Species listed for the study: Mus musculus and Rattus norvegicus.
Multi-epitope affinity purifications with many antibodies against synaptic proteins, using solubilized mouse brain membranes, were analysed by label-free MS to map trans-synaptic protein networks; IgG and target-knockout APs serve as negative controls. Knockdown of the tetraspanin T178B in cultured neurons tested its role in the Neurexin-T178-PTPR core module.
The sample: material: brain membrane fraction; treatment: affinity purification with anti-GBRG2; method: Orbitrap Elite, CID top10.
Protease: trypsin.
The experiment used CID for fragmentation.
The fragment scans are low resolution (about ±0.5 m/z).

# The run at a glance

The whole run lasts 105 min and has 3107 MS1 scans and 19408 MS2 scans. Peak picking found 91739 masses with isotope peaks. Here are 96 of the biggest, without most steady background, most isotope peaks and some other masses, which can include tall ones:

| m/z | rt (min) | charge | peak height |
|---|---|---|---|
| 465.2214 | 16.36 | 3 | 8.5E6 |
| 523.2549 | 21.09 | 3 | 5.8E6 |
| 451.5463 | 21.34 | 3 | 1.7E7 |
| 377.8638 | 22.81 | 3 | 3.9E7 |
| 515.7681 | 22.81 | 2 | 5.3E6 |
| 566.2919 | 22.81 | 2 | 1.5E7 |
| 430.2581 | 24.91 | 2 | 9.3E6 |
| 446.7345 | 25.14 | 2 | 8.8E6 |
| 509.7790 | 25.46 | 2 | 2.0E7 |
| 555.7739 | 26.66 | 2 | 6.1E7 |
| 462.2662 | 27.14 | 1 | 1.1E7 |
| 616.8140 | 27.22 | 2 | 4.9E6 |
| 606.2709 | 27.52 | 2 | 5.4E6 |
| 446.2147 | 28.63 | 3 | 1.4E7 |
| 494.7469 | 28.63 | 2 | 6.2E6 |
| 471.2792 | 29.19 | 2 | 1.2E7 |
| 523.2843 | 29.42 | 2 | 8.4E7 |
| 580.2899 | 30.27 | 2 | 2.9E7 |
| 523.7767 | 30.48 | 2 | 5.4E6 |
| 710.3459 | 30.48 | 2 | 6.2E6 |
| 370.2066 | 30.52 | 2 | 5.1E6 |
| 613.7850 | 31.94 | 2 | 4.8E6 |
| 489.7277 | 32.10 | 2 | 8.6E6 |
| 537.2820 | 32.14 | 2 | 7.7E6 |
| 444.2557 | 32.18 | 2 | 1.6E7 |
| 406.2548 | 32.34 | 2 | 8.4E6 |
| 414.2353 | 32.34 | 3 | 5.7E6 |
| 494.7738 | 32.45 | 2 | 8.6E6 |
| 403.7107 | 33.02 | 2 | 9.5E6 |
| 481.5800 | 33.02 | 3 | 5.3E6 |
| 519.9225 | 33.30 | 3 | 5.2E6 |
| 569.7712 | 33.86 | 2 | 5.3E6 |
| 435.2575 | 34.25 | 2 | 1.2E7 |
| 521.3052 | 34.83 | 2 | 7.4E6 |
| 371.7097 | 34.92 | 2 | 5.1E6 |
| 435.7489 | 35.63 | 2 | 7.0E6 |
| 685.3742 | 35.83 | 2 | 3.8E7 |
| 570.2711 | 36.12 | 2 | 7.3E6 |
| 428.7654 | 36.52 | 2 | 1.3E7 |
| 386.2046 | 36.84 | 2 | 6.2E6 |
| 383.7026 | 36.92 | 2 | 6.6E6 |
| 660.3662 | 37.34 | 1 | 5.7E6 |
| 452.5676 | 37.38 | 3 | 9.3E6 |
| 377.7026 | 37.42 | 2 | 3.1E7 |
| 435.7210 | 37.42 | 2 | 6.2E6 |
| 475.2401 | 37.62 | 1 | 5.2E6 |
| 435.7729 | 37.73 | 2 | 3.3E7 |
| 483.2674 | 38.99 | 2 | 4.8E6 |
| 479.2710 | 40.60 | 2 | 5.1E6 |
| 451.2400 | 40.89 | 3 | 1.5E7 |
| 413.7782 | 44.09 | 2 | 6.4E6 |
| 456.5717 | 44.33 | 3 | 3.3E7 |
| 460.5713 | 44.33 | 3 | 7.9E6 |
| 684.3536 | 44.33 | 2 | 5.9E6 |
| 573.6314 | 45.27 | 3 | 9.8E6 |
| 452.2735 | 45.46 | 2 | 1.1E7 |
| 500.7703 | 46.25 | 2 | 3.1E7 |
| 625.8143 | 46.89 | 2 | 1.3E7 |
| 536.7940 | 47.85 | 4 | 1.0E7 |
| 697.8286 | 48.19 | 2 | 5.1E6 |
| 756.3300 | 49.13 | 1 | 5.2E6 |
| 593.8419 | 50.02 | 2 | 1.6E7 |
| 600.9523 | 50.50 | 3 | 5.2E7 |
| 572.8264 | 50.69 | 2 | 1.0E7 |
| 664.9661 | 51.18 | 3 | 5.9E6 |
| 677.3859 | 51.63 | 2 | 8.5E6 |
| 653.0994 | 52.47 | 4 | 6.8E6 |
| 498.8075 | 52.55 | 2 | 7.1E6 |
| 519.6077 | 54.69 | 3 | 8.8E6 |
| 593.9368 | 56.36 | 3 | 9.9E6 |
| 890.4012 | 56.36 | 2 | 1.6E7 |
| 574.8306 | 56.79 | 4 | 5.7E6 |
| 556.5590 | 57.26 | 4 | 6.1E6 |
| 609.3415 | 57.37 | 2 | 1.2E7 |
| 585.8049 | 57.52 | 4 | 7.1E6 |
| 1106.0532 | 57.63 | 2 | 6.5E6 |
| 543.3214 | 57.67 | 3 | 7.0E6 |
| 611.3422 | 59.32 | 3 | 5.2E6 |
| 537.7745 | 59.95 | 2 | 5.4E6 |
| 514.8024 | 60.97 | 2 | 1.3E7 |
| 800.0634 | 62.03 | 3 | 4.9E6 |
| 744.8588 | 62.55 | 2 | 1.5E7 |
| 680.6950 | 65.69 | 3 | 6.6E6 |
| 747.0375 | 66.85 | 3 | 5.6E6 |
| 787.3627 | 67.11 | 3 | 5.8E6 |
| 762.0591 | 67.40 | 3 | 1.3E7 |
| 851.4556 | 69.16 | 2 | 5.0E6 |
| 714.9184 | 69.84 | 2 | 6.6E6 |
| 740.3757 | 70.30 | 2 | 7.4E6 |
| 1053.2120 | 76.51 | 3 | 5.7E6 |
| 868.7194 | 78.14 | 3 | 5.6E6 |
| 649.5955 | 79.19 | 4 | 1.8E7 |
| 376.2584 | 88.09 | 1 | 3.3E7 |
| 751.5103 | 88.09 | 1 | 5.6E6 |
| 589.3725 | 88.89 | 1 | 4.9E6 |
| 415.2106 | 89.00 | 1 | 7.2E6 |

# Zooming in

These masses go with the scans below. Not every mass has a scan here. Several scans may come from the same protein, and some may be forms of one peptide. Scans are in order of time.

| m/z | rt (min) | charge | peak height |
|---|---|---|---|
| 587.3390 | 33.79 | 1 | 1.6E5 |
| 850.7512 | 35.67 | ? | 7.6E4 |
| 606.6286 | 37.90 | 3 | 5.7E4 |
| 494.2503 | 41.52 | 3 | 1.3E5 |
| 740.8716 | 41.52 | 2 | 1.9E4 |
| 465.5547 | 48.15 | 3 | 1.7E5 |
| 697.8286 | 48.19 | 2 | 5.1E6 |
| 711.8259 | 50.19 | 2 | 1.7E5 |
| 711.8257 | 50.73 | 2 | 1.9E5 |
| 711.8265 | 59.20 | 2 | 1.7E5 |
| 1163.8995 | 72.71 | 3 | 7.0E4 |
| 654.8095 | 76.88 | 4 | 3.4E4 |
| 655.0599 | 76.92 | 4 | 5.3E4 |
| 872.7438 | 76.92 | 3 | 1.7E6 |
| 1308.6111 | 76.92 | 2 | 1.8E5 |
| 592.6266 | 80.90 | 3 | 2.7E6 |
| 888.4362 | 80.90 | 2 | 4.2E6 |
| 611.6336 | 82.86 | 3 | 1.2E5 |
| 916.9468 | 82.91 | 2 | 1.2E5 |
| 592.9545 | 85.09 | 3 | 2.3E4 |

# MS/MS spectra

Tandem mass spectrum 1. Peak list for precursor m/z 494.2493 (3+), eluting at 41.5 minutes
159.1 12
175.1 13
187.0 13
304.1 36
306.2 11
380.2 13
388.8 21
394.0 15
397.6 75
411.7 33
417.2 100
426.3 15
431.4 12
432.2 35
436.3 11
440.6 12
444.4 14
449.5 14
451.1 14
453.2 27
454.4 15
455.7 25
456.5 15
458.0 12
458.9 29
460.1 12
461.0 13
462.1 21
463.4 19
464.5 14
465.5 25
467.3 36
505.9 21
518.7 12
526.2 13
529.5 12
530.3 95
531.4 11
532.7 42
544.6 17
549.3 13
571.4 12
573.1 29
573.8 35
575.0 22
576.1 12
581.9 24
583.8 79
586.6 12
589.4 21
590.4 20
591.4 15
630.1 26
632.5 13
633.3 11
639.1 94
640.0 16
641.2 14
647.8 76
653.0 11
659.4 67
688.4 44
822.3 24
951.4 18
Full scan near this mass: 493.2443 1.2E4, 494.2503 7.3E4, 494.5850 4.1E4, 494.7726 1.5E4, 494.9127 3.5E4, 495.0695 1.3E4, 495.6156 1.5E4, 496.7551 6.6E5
Sequence: DAQK[Formyl]HDVELLER, probability 0.90
Protein: Aspartate beta-hydroxylase domain-containing protein 2 (Asphd2, Q80VP9)
Identified fragments: 417.2 -> y3, 530.3 -> y4, 583.8 -> y9 2+, 647.8 -> y10 2+, 659.4 -> y5, 532.7 -> b9 2+, 304.1 -> y2, 467.3 -> b8-H2O 2+, 432.2 -> y10 3+, 411.7 -> b7 2+, 453.2 -> b4-H2O, 822.3 -> b7, 589.4 -> b10 2+, 505.9 -> y8 2+, 951.4 -> b8, 187.0 -> b2, 380.2 -> y6 2+, 175.1 -> y1, 159.1 -> a2, 531.4 -> y4 M+1

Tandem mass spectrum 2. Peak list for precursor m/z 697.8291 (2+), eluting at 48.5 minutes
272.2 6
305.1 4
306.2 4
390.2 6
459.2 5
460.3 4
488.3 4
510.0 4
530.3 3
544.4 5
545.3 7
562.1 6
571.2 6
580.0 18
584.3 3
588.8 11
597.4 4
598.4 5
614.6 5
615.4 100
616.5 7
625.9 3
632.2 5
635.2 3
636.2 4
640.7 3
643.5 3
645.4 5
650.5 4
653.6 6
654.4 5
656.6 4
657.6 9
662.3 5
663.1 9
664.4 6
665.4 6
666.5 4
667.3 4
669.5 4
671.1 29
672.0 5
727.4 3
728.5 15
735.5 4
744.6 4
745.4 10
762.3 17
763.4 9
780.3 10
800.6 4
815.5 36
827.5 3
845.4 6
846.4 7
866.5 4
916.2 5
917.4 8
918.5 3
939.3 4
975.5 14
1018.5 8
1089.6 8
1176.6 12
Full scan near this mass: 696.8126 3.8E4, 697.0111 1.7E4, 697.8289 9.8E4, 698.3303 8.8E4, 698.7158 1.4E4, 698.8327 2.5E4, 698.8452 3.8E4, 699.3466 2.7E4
Sequence: AFSNC[Carbamidomethyl]SLPQGWK, probability 0.99
Protein: Aspartate beta-hydroxylase domain-containing protein 2 (Asphd2, Q80VP9)
Identified fragments: 615.4 -> y5, 815.5 -> y7, 580.0 -> y10-H2O 2+, 762.3 -> b7-H2O, 728.5 -> y6, 975.5 -> y8, 1176.6 -> y10, 588.8 -> y10 2+, 780.3 -> b7, 1089.6 -> y9, 545.3 -> y9 2+, 616.5 -> y5 M+1, 390.2 -> y3, 662.3 -> y11 2+, 598.4 -> y5-NH3, 306.2 -> b3, 597.4 -> y5-H2O, 488.3 -> y8 2+, 667.3 -> b6

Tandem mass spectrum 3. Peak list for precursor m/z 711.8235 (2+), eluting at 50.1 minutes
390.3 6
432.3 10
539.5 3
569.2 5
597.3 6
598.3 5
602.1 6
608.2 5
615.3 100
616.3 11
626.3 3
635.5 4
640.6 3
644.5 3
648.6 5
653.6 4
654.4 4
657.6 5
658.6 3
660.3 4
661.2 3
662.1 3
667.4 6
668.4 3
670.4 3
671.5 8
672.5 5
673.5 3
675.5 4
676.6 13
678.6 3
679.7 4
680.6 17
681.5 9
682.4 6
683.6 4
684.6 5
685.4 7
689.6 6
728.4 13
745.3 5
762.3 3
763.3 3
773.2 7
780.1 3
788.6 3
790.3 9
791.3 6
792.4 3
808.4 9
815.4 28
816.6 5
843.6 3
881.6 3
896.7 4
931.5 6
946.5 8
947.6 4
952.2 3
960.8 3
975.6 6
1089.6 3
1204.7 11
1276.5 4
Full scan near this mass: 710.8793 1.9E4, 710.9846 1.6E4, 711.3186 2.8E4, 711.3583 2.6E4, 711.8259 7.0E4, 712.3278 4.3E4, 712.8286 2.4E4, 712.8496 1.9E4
Relative to scan 2, this peptide measures about 27.99 Da heavier. The peaks in common include that scan's y3, y5, y6, y7, y8 and y9. Shifted by that mass, divided by the ion's charge: that scan's b7 to 808.4, y10 to 1204.7, y11 2+ to 676.6.
Sequence: AFS[Formyl]NC[Carbamidomethyl]SLPQGWK, probability 0.60; [Formyl]-AFSNC[Carbamidomethyl]SLPQGWK, probability 0.30
The peaks do not settle the modification site.
Protein: Aspartate beta-hydroxylase domain-containing protein 2 (Asphd2, Q80VP9)
Identified fragments (best match): 615.3 -> y5, 815.4 -> y7, 676.6 -> y11 2+, 728.4 -> y6, 1204.7 -> y10, 616.3 -> y5 M+1, 808.4 -> b7, 790.3 -> b7-H2O, 390.3 -> y3, 975.6 -> y8, 597.3 -> y5-H2O, 608.2 -> b5, 816.6 -> y7 M+1, 1276.5 -> b11, 1089.6 -> y9

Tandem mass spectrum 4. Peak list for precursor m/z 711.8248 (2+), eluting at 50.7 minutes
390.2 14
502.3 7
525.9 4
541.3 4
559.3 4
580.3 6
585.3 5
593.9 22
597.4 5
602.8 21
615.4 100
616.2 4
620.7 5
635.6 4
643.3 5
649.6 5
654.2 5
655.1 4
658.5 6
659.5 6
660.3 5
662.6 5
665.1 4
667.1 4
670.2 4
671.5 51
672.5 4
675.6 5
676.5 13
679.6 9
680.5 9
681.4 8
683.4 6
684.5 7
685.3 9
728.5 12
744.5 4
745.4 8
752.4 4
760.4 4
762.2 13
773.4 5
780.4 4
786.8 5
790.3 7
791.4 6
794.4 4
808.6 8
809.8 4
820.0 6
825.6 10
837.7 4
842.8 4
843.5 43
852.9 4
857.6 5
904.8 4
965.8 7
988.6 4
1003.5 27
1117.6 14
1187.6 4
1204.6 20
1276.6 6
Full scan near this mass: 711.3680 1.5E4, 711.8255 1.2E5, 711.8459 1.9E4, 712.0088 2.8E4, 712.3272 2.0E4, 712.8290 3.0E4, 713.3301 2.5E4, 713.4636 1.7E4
Against scan 2, the neutral mass is about 27.99 Da heavier. Shared peaks include scan 2's y3, y5 and y6. Shifted by that mass, divided by the ion's charge: that scan's y7 to 843.5, y8 to 1003.5, y8 2+ to 502.3, y9 to 1117.6, y9 2+ to 559.3.
Sequence: AFSNC[Carbamidomethyl]S[Formyl]LPQGWK, probability 0.90
Protein: Aspartate beta-hydroxylase domain-containing protein 2 (Asphd2, Q80VP9)
Identified fragments: 615.4 -> y5, 843.5 -> y7, 1003.5 -> y8, 593.9 -> y10-H2O 2+, 602.8 -> y10 2+, 1204.6 -> y10, 390.2 -> y3, 1117.6 -> y9, 676.5 -> y11 2+, 728.5 -> y6, 790.3 -> b7-H2O, 502.3 -> y8 2+, 580.3 -> b5, 1276.6 -> b11, 597.4 -> y5-H2O, 780.4 -> a7, 559.3 -> y9 2+, 616.2 -> y5 M+1, 1187.6 -> y10-NH3

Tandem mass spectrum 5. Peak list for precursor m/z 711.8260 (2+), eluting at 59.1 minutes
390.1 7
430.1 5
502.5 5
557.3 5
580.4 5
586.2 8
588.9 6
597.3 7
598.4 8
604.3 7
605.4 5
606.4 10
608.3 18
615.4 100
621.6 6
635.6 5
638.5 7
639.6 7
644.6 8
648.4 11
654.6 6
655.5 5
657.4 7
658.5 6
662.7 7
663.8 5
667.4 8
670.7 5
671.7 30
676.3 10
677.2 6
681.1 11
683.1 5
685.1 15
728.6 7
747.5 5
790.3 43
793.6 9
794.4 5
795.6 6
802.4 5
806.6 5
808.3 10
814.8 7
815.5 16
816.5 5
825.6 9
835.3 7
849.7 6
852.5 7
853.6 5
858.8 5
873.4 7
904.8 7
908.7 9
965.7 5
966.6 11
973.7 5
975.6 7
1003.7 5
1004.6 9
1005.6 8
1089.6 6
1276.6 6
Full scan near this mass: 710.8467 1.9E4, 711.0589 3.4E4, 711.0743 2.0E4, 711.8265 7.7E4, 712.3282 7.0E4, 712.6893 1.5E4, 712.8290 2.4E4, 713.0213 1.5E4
The same precursor as scan 4, but 8 min later. A modification may sit on another residue here, which would move the fragments between the two sites. Recurring here: that scan's b11, y5 and y6.
Sequence: [Formyl]-AFSNC[Carbamidomethyl]SLPQGWK, probability 0.75; AFS[Formyl]NC[Carbamidomethyl]SLPQGWK, probability 0.10
The peaks do not settle the modification site.
Protein: Aspartate beta-hydroxylase domain-containing protein 2 (Asphd2, Q80VP9)
Identified fragments (best match): 615.4 -> y5, 790.3 -> b7-H2O, 608.3 -> b5, 815.5 -> y7, 808.3 -> b7, 598.4 -> y5-NH3, 975.6 -> y8, 728.6 -> y6, 597.3 -> y5-H2O, 1276.6 -> b11, 1089.6 -> y9, 816.5 -> y7 M+1, 430.1 -> b4-H2O

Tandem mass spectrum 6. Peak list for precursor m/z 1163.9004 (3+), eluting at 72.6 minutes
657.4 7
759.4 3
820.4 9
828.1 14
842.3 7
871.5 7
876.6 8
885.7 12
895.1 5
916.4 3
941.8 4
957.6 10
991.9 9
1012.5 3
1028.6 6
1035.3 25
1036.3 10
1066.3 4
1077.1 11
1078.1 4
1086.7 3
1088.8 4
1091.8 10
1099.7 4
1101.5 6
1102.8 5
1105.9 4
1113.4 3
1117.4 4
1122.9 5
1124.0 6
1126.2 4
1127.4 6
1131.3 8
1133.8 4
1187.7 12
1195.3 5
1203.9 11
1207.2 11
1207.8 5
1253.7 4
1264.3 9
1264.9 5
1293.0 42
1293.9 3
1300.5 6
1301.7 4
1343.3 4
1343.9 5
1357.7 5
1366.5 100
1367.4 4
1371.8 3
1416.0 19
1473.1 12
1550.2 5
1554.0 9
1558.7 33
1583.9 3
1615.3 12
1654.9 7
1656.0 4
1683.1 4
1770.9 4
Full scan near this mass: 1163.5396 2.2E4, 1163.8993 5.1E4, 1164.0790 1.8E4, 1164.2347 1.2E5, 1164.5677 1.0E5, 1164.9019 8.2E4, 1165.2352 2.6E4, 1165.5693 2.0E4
Sequence: TC[Carbamidomethyl]IGNNVFGNAC[Carbamidomethyl]ISVLS[Formyl]PGTVITEHYGPTNIR, probability 0.55; TC[Carbamidomethyl]IGNNVFGNAC[Carbamidomethyl]IS[Formyl]VLSPGTVITEHYGPTNIR, probability 0.25
The peaks do not settle the modification site.
Protein: Aspartate beta-hydroxylase domain-containing protein 2 (Asphd2, Q80VP9), if the peptide is right
Identified fragments (best match): 1366.5 -> y25 2+, 1293.0 -> y24 2+, 1558.7 -> y29 2+, 1035.3 -> y19 2+, 1416.0 -> y26 2+, 828.1 -> y15 2+, 1473.1 -> y27 2+, 1187.7 -> y10, 1615.3 -> y30 2+, 885.7 -> y16 2+, 1077.1 -> y30 3+, 1207.2 -> y22 2+, 957.6 -> y8, 1091.8 -> y20 2+, 991.9 -> y18 2+, 1264.3 -> y23 2+, 820.4 -> y7, 876.6 -> y16-H2O 2+, 1654.9 -> y15, 657.4 -> y6, 1656.0 -> y15 M+1, 759.4 -> b7

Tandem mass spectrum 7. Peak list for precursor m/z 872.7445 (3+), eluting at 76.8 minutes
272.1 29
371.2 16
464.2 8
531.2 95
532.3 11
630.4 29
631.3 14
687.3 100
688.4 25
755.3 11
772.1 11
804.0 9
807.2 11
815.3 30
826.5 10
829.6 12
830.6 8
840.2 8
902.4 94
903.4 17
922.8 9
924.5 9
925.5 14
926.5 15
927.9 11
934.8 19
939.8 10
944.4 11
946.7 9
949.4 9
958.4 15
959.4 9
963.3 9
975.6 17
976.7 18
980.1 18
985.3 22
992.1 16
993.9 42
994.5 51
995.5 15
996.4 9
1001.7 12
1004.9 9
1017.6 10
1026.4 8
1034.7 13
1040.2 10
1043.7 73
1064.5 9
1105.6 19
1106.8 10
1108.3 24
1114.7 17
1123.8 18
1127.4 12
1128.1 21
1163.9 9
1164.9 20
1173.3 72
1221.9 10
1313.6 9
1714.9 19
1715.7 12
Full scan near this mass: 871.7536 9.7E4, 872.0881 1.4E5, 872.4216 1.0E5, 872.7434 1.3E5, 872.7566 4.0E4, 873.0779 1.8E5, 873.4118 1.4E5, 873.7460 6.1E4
Sequence: VNSTPSGEWFTFDFVSQGVC[Carbamidomethyl]VPR, probability 0.99
Protein: Aspartate beta-hydroxylase domain-containing protein 2 (Asphd2, Q80VP9)
Identified fragments: 687.3 -> y6, 531.2 -> y4, 902.4 -> y8, 1043.7 -> b19 2+, 1173.3 -> b21 2+, 993.9 -> b18 2+, 815.3 -> y7, 272.1 -> y2, 630.4 -> y5, 688.4 -> y6 M+1, 1108.3 -> y19 2+, 1714.9 -> b15, 1105.6 -> b10, 1123.8 -> b20 2+, 903.4 -> y8 M+1, 371.2 -> y3, 958.4 -> b9, 631.3 -> y5 M+1, 1715.7 -> b15 M+1, 532.3 -> y4 M+1, 755.3 -> b8-NH3, 959.4 -> b9 M+1, 922.8 -> y15 2+

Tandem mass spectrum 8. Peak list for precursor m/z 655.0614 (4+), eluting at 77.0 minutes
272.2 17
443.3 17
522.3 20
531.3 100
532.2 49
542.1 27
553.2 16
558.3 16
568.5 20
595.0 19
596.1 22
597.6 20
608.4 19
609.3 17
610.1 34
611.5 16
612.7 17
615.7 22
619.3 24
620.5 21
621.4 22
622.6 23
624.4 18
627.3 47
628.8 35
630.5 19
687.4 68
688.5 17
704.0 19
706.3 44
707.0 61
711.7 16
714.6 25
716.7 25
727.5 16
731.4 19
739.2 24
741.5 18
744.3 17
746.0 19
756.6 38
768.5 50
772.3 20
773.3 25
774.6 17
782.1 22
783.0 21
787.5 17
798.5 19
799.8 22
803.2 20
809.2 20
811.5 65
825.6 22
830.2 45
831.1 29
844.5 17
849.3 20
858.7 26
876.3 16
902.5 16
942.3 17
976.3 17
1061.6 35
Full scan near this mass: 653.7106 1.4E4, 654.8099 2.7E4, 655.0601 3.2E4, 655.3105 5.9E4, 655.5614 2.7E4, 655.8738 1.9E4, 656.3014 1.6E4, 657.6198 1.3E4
Sequence: VNSTPSGEWFTFDFVSQGVC[Carbamidomethyl]VPR picked at isotope +1, probability 0.90
Protein: Aspartate beta-hydroxylase domain-containing protein 2 (Asphd2, Q80VP9)
Identified fragments: 531.3 -> y4, 687.4 -> y6, 830.2 -> y14 2+, 706.3 -> y12 2+, 756.6 -> y13 2+, 772.3 -> b8, 630.5 -> y5, 272.2 -> y2, 688.5 -> y6 M+1, 902.5 -> y8

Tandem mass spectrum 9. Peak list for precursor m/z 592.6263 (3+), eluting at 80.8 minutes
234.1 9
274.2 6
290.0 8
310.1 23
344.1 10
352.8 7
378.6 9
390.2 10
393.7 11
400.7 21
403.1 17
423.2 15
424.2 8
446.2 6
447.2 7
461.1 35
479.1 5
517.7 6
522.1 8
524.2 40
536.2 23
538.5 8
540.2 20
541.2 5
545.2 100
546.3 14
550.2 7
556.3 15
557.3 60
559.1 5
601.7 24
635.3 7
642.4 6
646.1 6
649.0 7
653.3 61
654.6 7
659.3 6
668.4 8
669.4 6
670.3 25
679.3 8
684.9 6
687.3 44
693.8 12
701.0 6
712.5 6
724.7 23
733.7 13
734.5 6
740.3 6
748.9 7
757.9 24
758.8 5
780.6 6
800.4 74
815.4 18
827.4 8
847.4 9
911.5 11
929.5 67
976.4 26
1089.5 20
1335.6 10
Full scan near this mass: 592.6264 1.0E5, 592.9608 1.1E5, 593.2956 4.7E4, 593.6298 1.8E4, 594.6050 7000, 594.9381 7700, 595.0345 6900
Sequence: NFQAILC[Carbamidomethyl]EFETLYK, probability 0.99
Protein: Aspartate beta-hydroxylase domain-containing protein 2 (Asphd2, Q80VP9)
Identified fragments: 545.2 -> y8 2+, 800.4 -> y6, 929.5 -> y7, 653.3 -> y5, 557.3 -> b5-NH3, 687.3 -> b6, 524.2 -> y4, 461.1 -> b4, 976.4 -> b8, 670.3 -> b6-NH3, 757.9 -> y12 2+, 601.7 -> y9 2+, 724.7 -> b12-H2O 2+, 310.1 -> y2, 536.2 -> y8-H2O 2+, 400.7 -> y6 2+, 1089.5 -> y8, 815.4 -> b13 2+, 423.2 -> y3, 556.3 -> b5-H2O, 733.7 -> b12 2+, 693.8 -> y11 2+, 1335.6 -> b11-H2O, 390.2 -> b3, 344.1 -> b6 2+, 234.1 -> a2, 847.4 -> b7, 668.4 -> b11-H2O 2+, 635.3 -> y5-H2O, 748.9 -> y12-H2O 2+, 659.3 -> a6, 684.9 -> y11-H2O 2+

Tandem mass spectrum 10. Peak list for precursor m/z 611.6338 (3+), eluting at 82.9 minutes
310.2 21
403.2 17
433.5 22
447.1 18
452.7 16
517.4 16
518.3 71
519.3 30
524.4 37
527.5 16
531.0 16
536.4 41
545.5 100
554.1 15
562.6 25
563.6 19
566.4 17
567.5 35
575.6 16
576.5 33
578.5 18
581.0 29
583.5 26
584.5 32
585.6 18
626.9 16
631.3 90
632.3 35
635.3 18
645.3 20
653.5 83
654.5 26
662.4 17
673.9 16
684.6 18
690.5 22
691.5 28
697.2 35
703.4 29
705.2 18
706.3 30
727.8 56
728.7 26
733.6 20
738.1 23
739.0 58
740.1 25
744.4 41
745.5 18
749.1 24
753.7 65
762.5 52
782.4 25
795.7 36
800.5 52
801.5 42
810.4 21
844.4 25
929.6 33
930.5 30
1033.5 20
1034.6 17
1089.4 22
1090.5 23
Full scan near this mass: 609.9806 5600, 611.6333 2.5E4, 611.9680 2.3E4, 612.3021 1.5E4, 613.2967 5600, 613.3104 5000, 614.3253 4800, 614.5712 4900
Relative to scan 9, this peptide measures about 57.02 Da heavier. Shared peaks include scan 9's y2, y4, y5, y6, y7 and y8 2+. Shifted by that mass, divided by the ion's charge: that scan's b4 to 518.3, b6 to 744.4, b8 to 1033.5, b12 2+ to 762.5.
Sequence: [Carbamidomethyl]-NFQAILC[Carbamidomethyl]EFETLYK, probability 0.75
Protein: Aspartate beta-hydroxylase domain-containing protein 2 (Asphd2, Q80VP9), if the peptide is right
Identified fragments: 545.5 -> y8 2+, 631.3 -> b5, 653.5 -> y5, 518.3 -> b4, 753.7 -> b12-H2O 2+, 762.5 -> b12 2+, 800.5 -> y6, 744.4 -> b6, 524.4 -> y4, 632.3 -> b5 M+1, 929.6 -> y7, 519.3 -> b4 M+1, 654.5 -> y5 M+1, 310.2 -> y2, 1033.5 -> b8, 745.5 -> b6 M+1, 517.4 -> b8 2+

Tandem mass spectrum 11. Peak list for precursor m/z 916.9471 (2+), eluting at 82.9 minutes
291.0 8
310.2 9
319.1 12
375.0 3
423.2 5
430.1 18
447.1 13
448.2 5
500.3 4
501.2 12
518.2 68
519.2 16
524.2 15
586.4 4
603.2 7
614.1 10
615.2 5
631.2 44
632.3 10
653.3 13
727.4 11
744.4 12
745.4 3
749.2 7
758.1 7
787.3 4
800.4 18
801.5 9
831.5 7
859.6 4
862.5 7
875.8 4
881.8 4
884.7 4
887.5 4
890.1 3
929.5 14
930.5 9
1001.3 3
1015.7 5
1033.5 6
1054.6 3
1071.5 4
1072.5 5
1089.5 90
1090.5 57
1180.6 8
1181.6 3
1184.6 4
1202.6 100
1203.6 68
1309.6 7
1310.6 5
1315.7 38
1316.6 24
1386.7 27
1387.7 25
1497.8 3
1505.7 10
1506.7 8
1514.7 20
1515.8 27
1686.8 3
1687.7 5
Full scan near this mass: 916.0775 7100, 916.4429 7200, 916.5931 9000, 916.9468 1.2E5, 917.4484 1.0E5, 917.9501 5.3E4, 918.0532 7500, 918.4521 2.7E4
Sequence: [Carbamidomethyl]-NFQAILC[Carbamidomethyl]EFETLYK, probability 0.45
Protein: Aspartate beta-hydroxylase domain-containing protein 2 (Asphd2, Q80VP9), if the peptide is right
Identified fragments: 1202.6 -> y9, 1089.5 -> y8, 518.2 -> b4, 1203.6 -> y9 M+1, 1090.5 -> y8 M+1, 631.2 -> b5, 1315.7 -> y10, 1386.7 -> y11, 1387.7 -> y11 M+1, 1316.6 -> y10 M+1, 1514.7 -> y12, 430.1 -> b3-NH3, 800.4 -> y6, 519.2 -> b4 M+1, 524.2 -> y4, 929.5 -> y7, 447.1 -> b3, 653.3 -> y5, 501.2 -> b4-NH3, 319.1 -> b2, 744.4 -> b6, 727.4 -> b6-NH3, 614.1 -> b5-NH3, 632.3 -> b5 M+1, 1505.7 -> b12-H2O, 930.5 -> y7 M+1, 801.5 -> y6 M+1, 310.2 -> y2, 1180.6 -> b9, 291.0 -> a2, 603.2 -> a5, 1309.6 -> b10, 831.5 -> y13 2+, 1033.5 -> b8, 1310.6 -> b10 M+1, 423.2 -> y3, 1072.5 -> y8-NH3, 448.2 -> b3 M+1, 615.2 -> b5-NH3 M+1, 887.5 -> b7-NH3, 1071.5 -> y8-H2O, 1184.6 -> y9-H2O, 500.3 -> b4-H2O, 1497.8 -> y12-NH3, 1686.8 -> b13, 1181.6 -> b9 M+1, 745.4 -> b6 M+1

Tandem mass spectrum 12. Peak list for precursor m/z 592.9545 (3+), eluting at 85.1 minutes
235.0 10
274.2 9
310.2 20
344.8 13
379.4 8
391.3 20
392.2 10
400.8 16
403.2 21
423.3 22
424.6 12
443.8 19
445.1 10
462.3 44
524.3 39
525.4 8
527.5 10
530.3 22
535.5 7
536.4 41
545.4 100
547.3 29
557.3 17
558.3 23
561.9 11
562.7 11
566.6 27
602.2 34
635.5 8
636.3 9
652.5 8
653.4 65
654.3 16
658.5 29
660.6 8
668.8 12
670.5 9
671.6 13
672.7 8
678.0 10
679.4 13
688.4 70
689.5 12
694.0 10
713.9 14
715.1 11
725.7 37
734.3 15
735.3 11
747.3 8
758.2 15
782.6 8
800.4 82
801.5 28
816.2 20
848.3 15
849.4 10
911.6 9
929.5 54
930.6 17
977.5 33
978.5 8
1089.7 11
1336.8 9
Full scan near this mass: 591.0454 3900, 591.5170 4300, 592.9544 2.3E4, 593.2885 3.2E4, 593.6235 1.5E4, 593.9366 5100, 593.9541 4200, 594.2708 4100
Relative to scan 9, the neutral mass is about 0.98 Da heavier. Recurring here: that scan's y6, y6 2+, y7, y8, y8 2+, y9 2+, y11 2+ and y12 2+.
Sequence: N[Deamidated]FQAILC[Carbamidomethyl]EFETLYK, probability 0.60; NFQ[Deamidated]AILC[Carbamidomethyl]EFETLYK, probability 0.35
The peaks do not settle the modification site.
Protein: Aspartate beta-hydroxylase domain-containing protein 2 (Asphd2, Q80VP9)
Identified fragments (best match): 545.4 -> y8 2+, 800.4 -> y6, 688.4 -> b6, 653.4 -> y5, 929.5 -> y7, 462.3 -> b4, 536.4 -> y8-H2O 2+, 524.3 -> y4, 725.7 -> b12-H2O 2+, 602.2 -> y9 2+, 977.5 -> b8, 547.3 -> a5, 658.5 -> y10 2+, 801.5 -> y6 M+1, 558.3 -> b5-NH3, 423.3 -> y3, 816.2 -> b13 2+, 310.2 -> y2, 391.3 -> b3, 557.3 -> b5-H2O, 930.6 -> y7 M+1, 400.8 -> y6 2+, 654.3 -> y5 M+1, 734.3 -> b12 2+, 848.3 -> b7, 758.2 -> y12 2+, 689.5 -> b6 M+1, 424.6 -> b7 2+, 1089.7 -> y8, 849.4 -> b7 M+1, 678.0 -> b11 2+, 694.0 -> y11 2+, 235.0 -> a2, 978.5 -> b8 M+1, 525.4 -> y4 M+1, 635.5 -> y5-H2O, 782.6 -> y6-H2O

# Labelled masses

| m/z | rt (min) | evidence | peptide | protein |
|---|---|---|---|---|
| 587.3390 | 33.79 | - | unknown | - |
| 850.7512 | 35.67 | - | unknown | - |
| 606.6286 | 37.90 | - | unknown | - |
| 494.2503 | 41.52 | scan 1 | DAQK[Formyl]HDVELLER | Asphd2 |
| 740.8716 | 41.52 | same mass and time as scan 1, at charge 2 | DAQK[Formyl]HDVELLER | Asphd2 |
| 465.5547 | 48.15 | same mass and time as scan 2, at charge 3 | AFSNC[Carbamidomethyl]SLPQGWK | Asphd2 |
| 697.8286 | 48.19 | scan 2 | AFSNC[Carbamidomethyl]SLPQGWK | Asphd2 |
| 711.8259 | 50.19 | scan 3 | AFS[Formyl]NC[Carbamidomethyl]SLPQGWK (site uncertain) | Asphd2 |
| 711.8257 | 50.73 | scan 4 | AFSNC[Carbamidomethyl]S[Formyl]LPQGWK | Asphd2 |
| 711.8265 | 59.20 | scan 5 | [Formyl]-AFSNC[Carbamidomethyl]SLPQGWK (site uncertain) | Asphd2 |
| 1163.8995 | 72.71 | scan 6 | TC[Carbamidomethyl]IGNNVFGNAC[Carbamidomethyl]ISVLS[Formyl]PGTVITEHYGPTNIR (uncertain) | Asphd2, if the peptide is right |
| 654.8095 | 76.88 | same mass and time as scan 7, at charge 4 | VNSTPSGEWFTFDFVSQGVC[Carbamidomethyl]VPR | Asphd2 |
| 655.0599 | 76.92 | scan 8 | VNSTPSGEWFTFDFVSQGVC[Carbamidomethyl]VPR picked at isotope +1 | Asphd2 |
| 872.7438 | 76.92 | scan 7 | VNSTPSGEWFTFDFVSQGVC[Carbamidomethyl]VPR | Asphd2 |
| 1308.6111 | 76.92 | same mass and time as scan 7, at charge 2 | VNSTPSGEWFTFDFVSQGVC[Carbamidomethyl]VPR | Asphd2 |
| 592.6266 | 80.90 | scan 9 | NFQAILC[Carbamidomethyl]EFETLYK | Asphd2 |
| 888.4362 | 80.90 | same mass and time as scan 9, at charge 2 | NFQAILC[Carbamidomethyl]EFETLYK | Asphd2 |
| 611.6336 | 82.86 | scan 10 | [Carbamidomethyl]-NFQAILC[Carbamidomethyl]EFETLYK (uncertain) | Asphd2, if the peptide is right |
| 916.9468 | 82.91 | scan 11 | [Carbamidomethyl]-NFQAILC[Carbamidomethyl]EFETLYK (only a guess) | Asphd2, if the peptide is right |
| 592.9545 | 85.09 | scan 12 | N[Deamidated]FQAILC[Carbamidomethyl]EFETLYK (site uncertain) | Asphd2 |

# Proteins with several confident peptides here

- Scans 1, 2, 3, 4, 5, 7, 8, 9 and 12: 4 peptides of Aspartate beta-hydroxylase domain-containing protein 2 (Asphd2, Q80VP9). These scans cover residues 156-216 of its 343 residues. Scans 6, 10 and 11 may belong here too.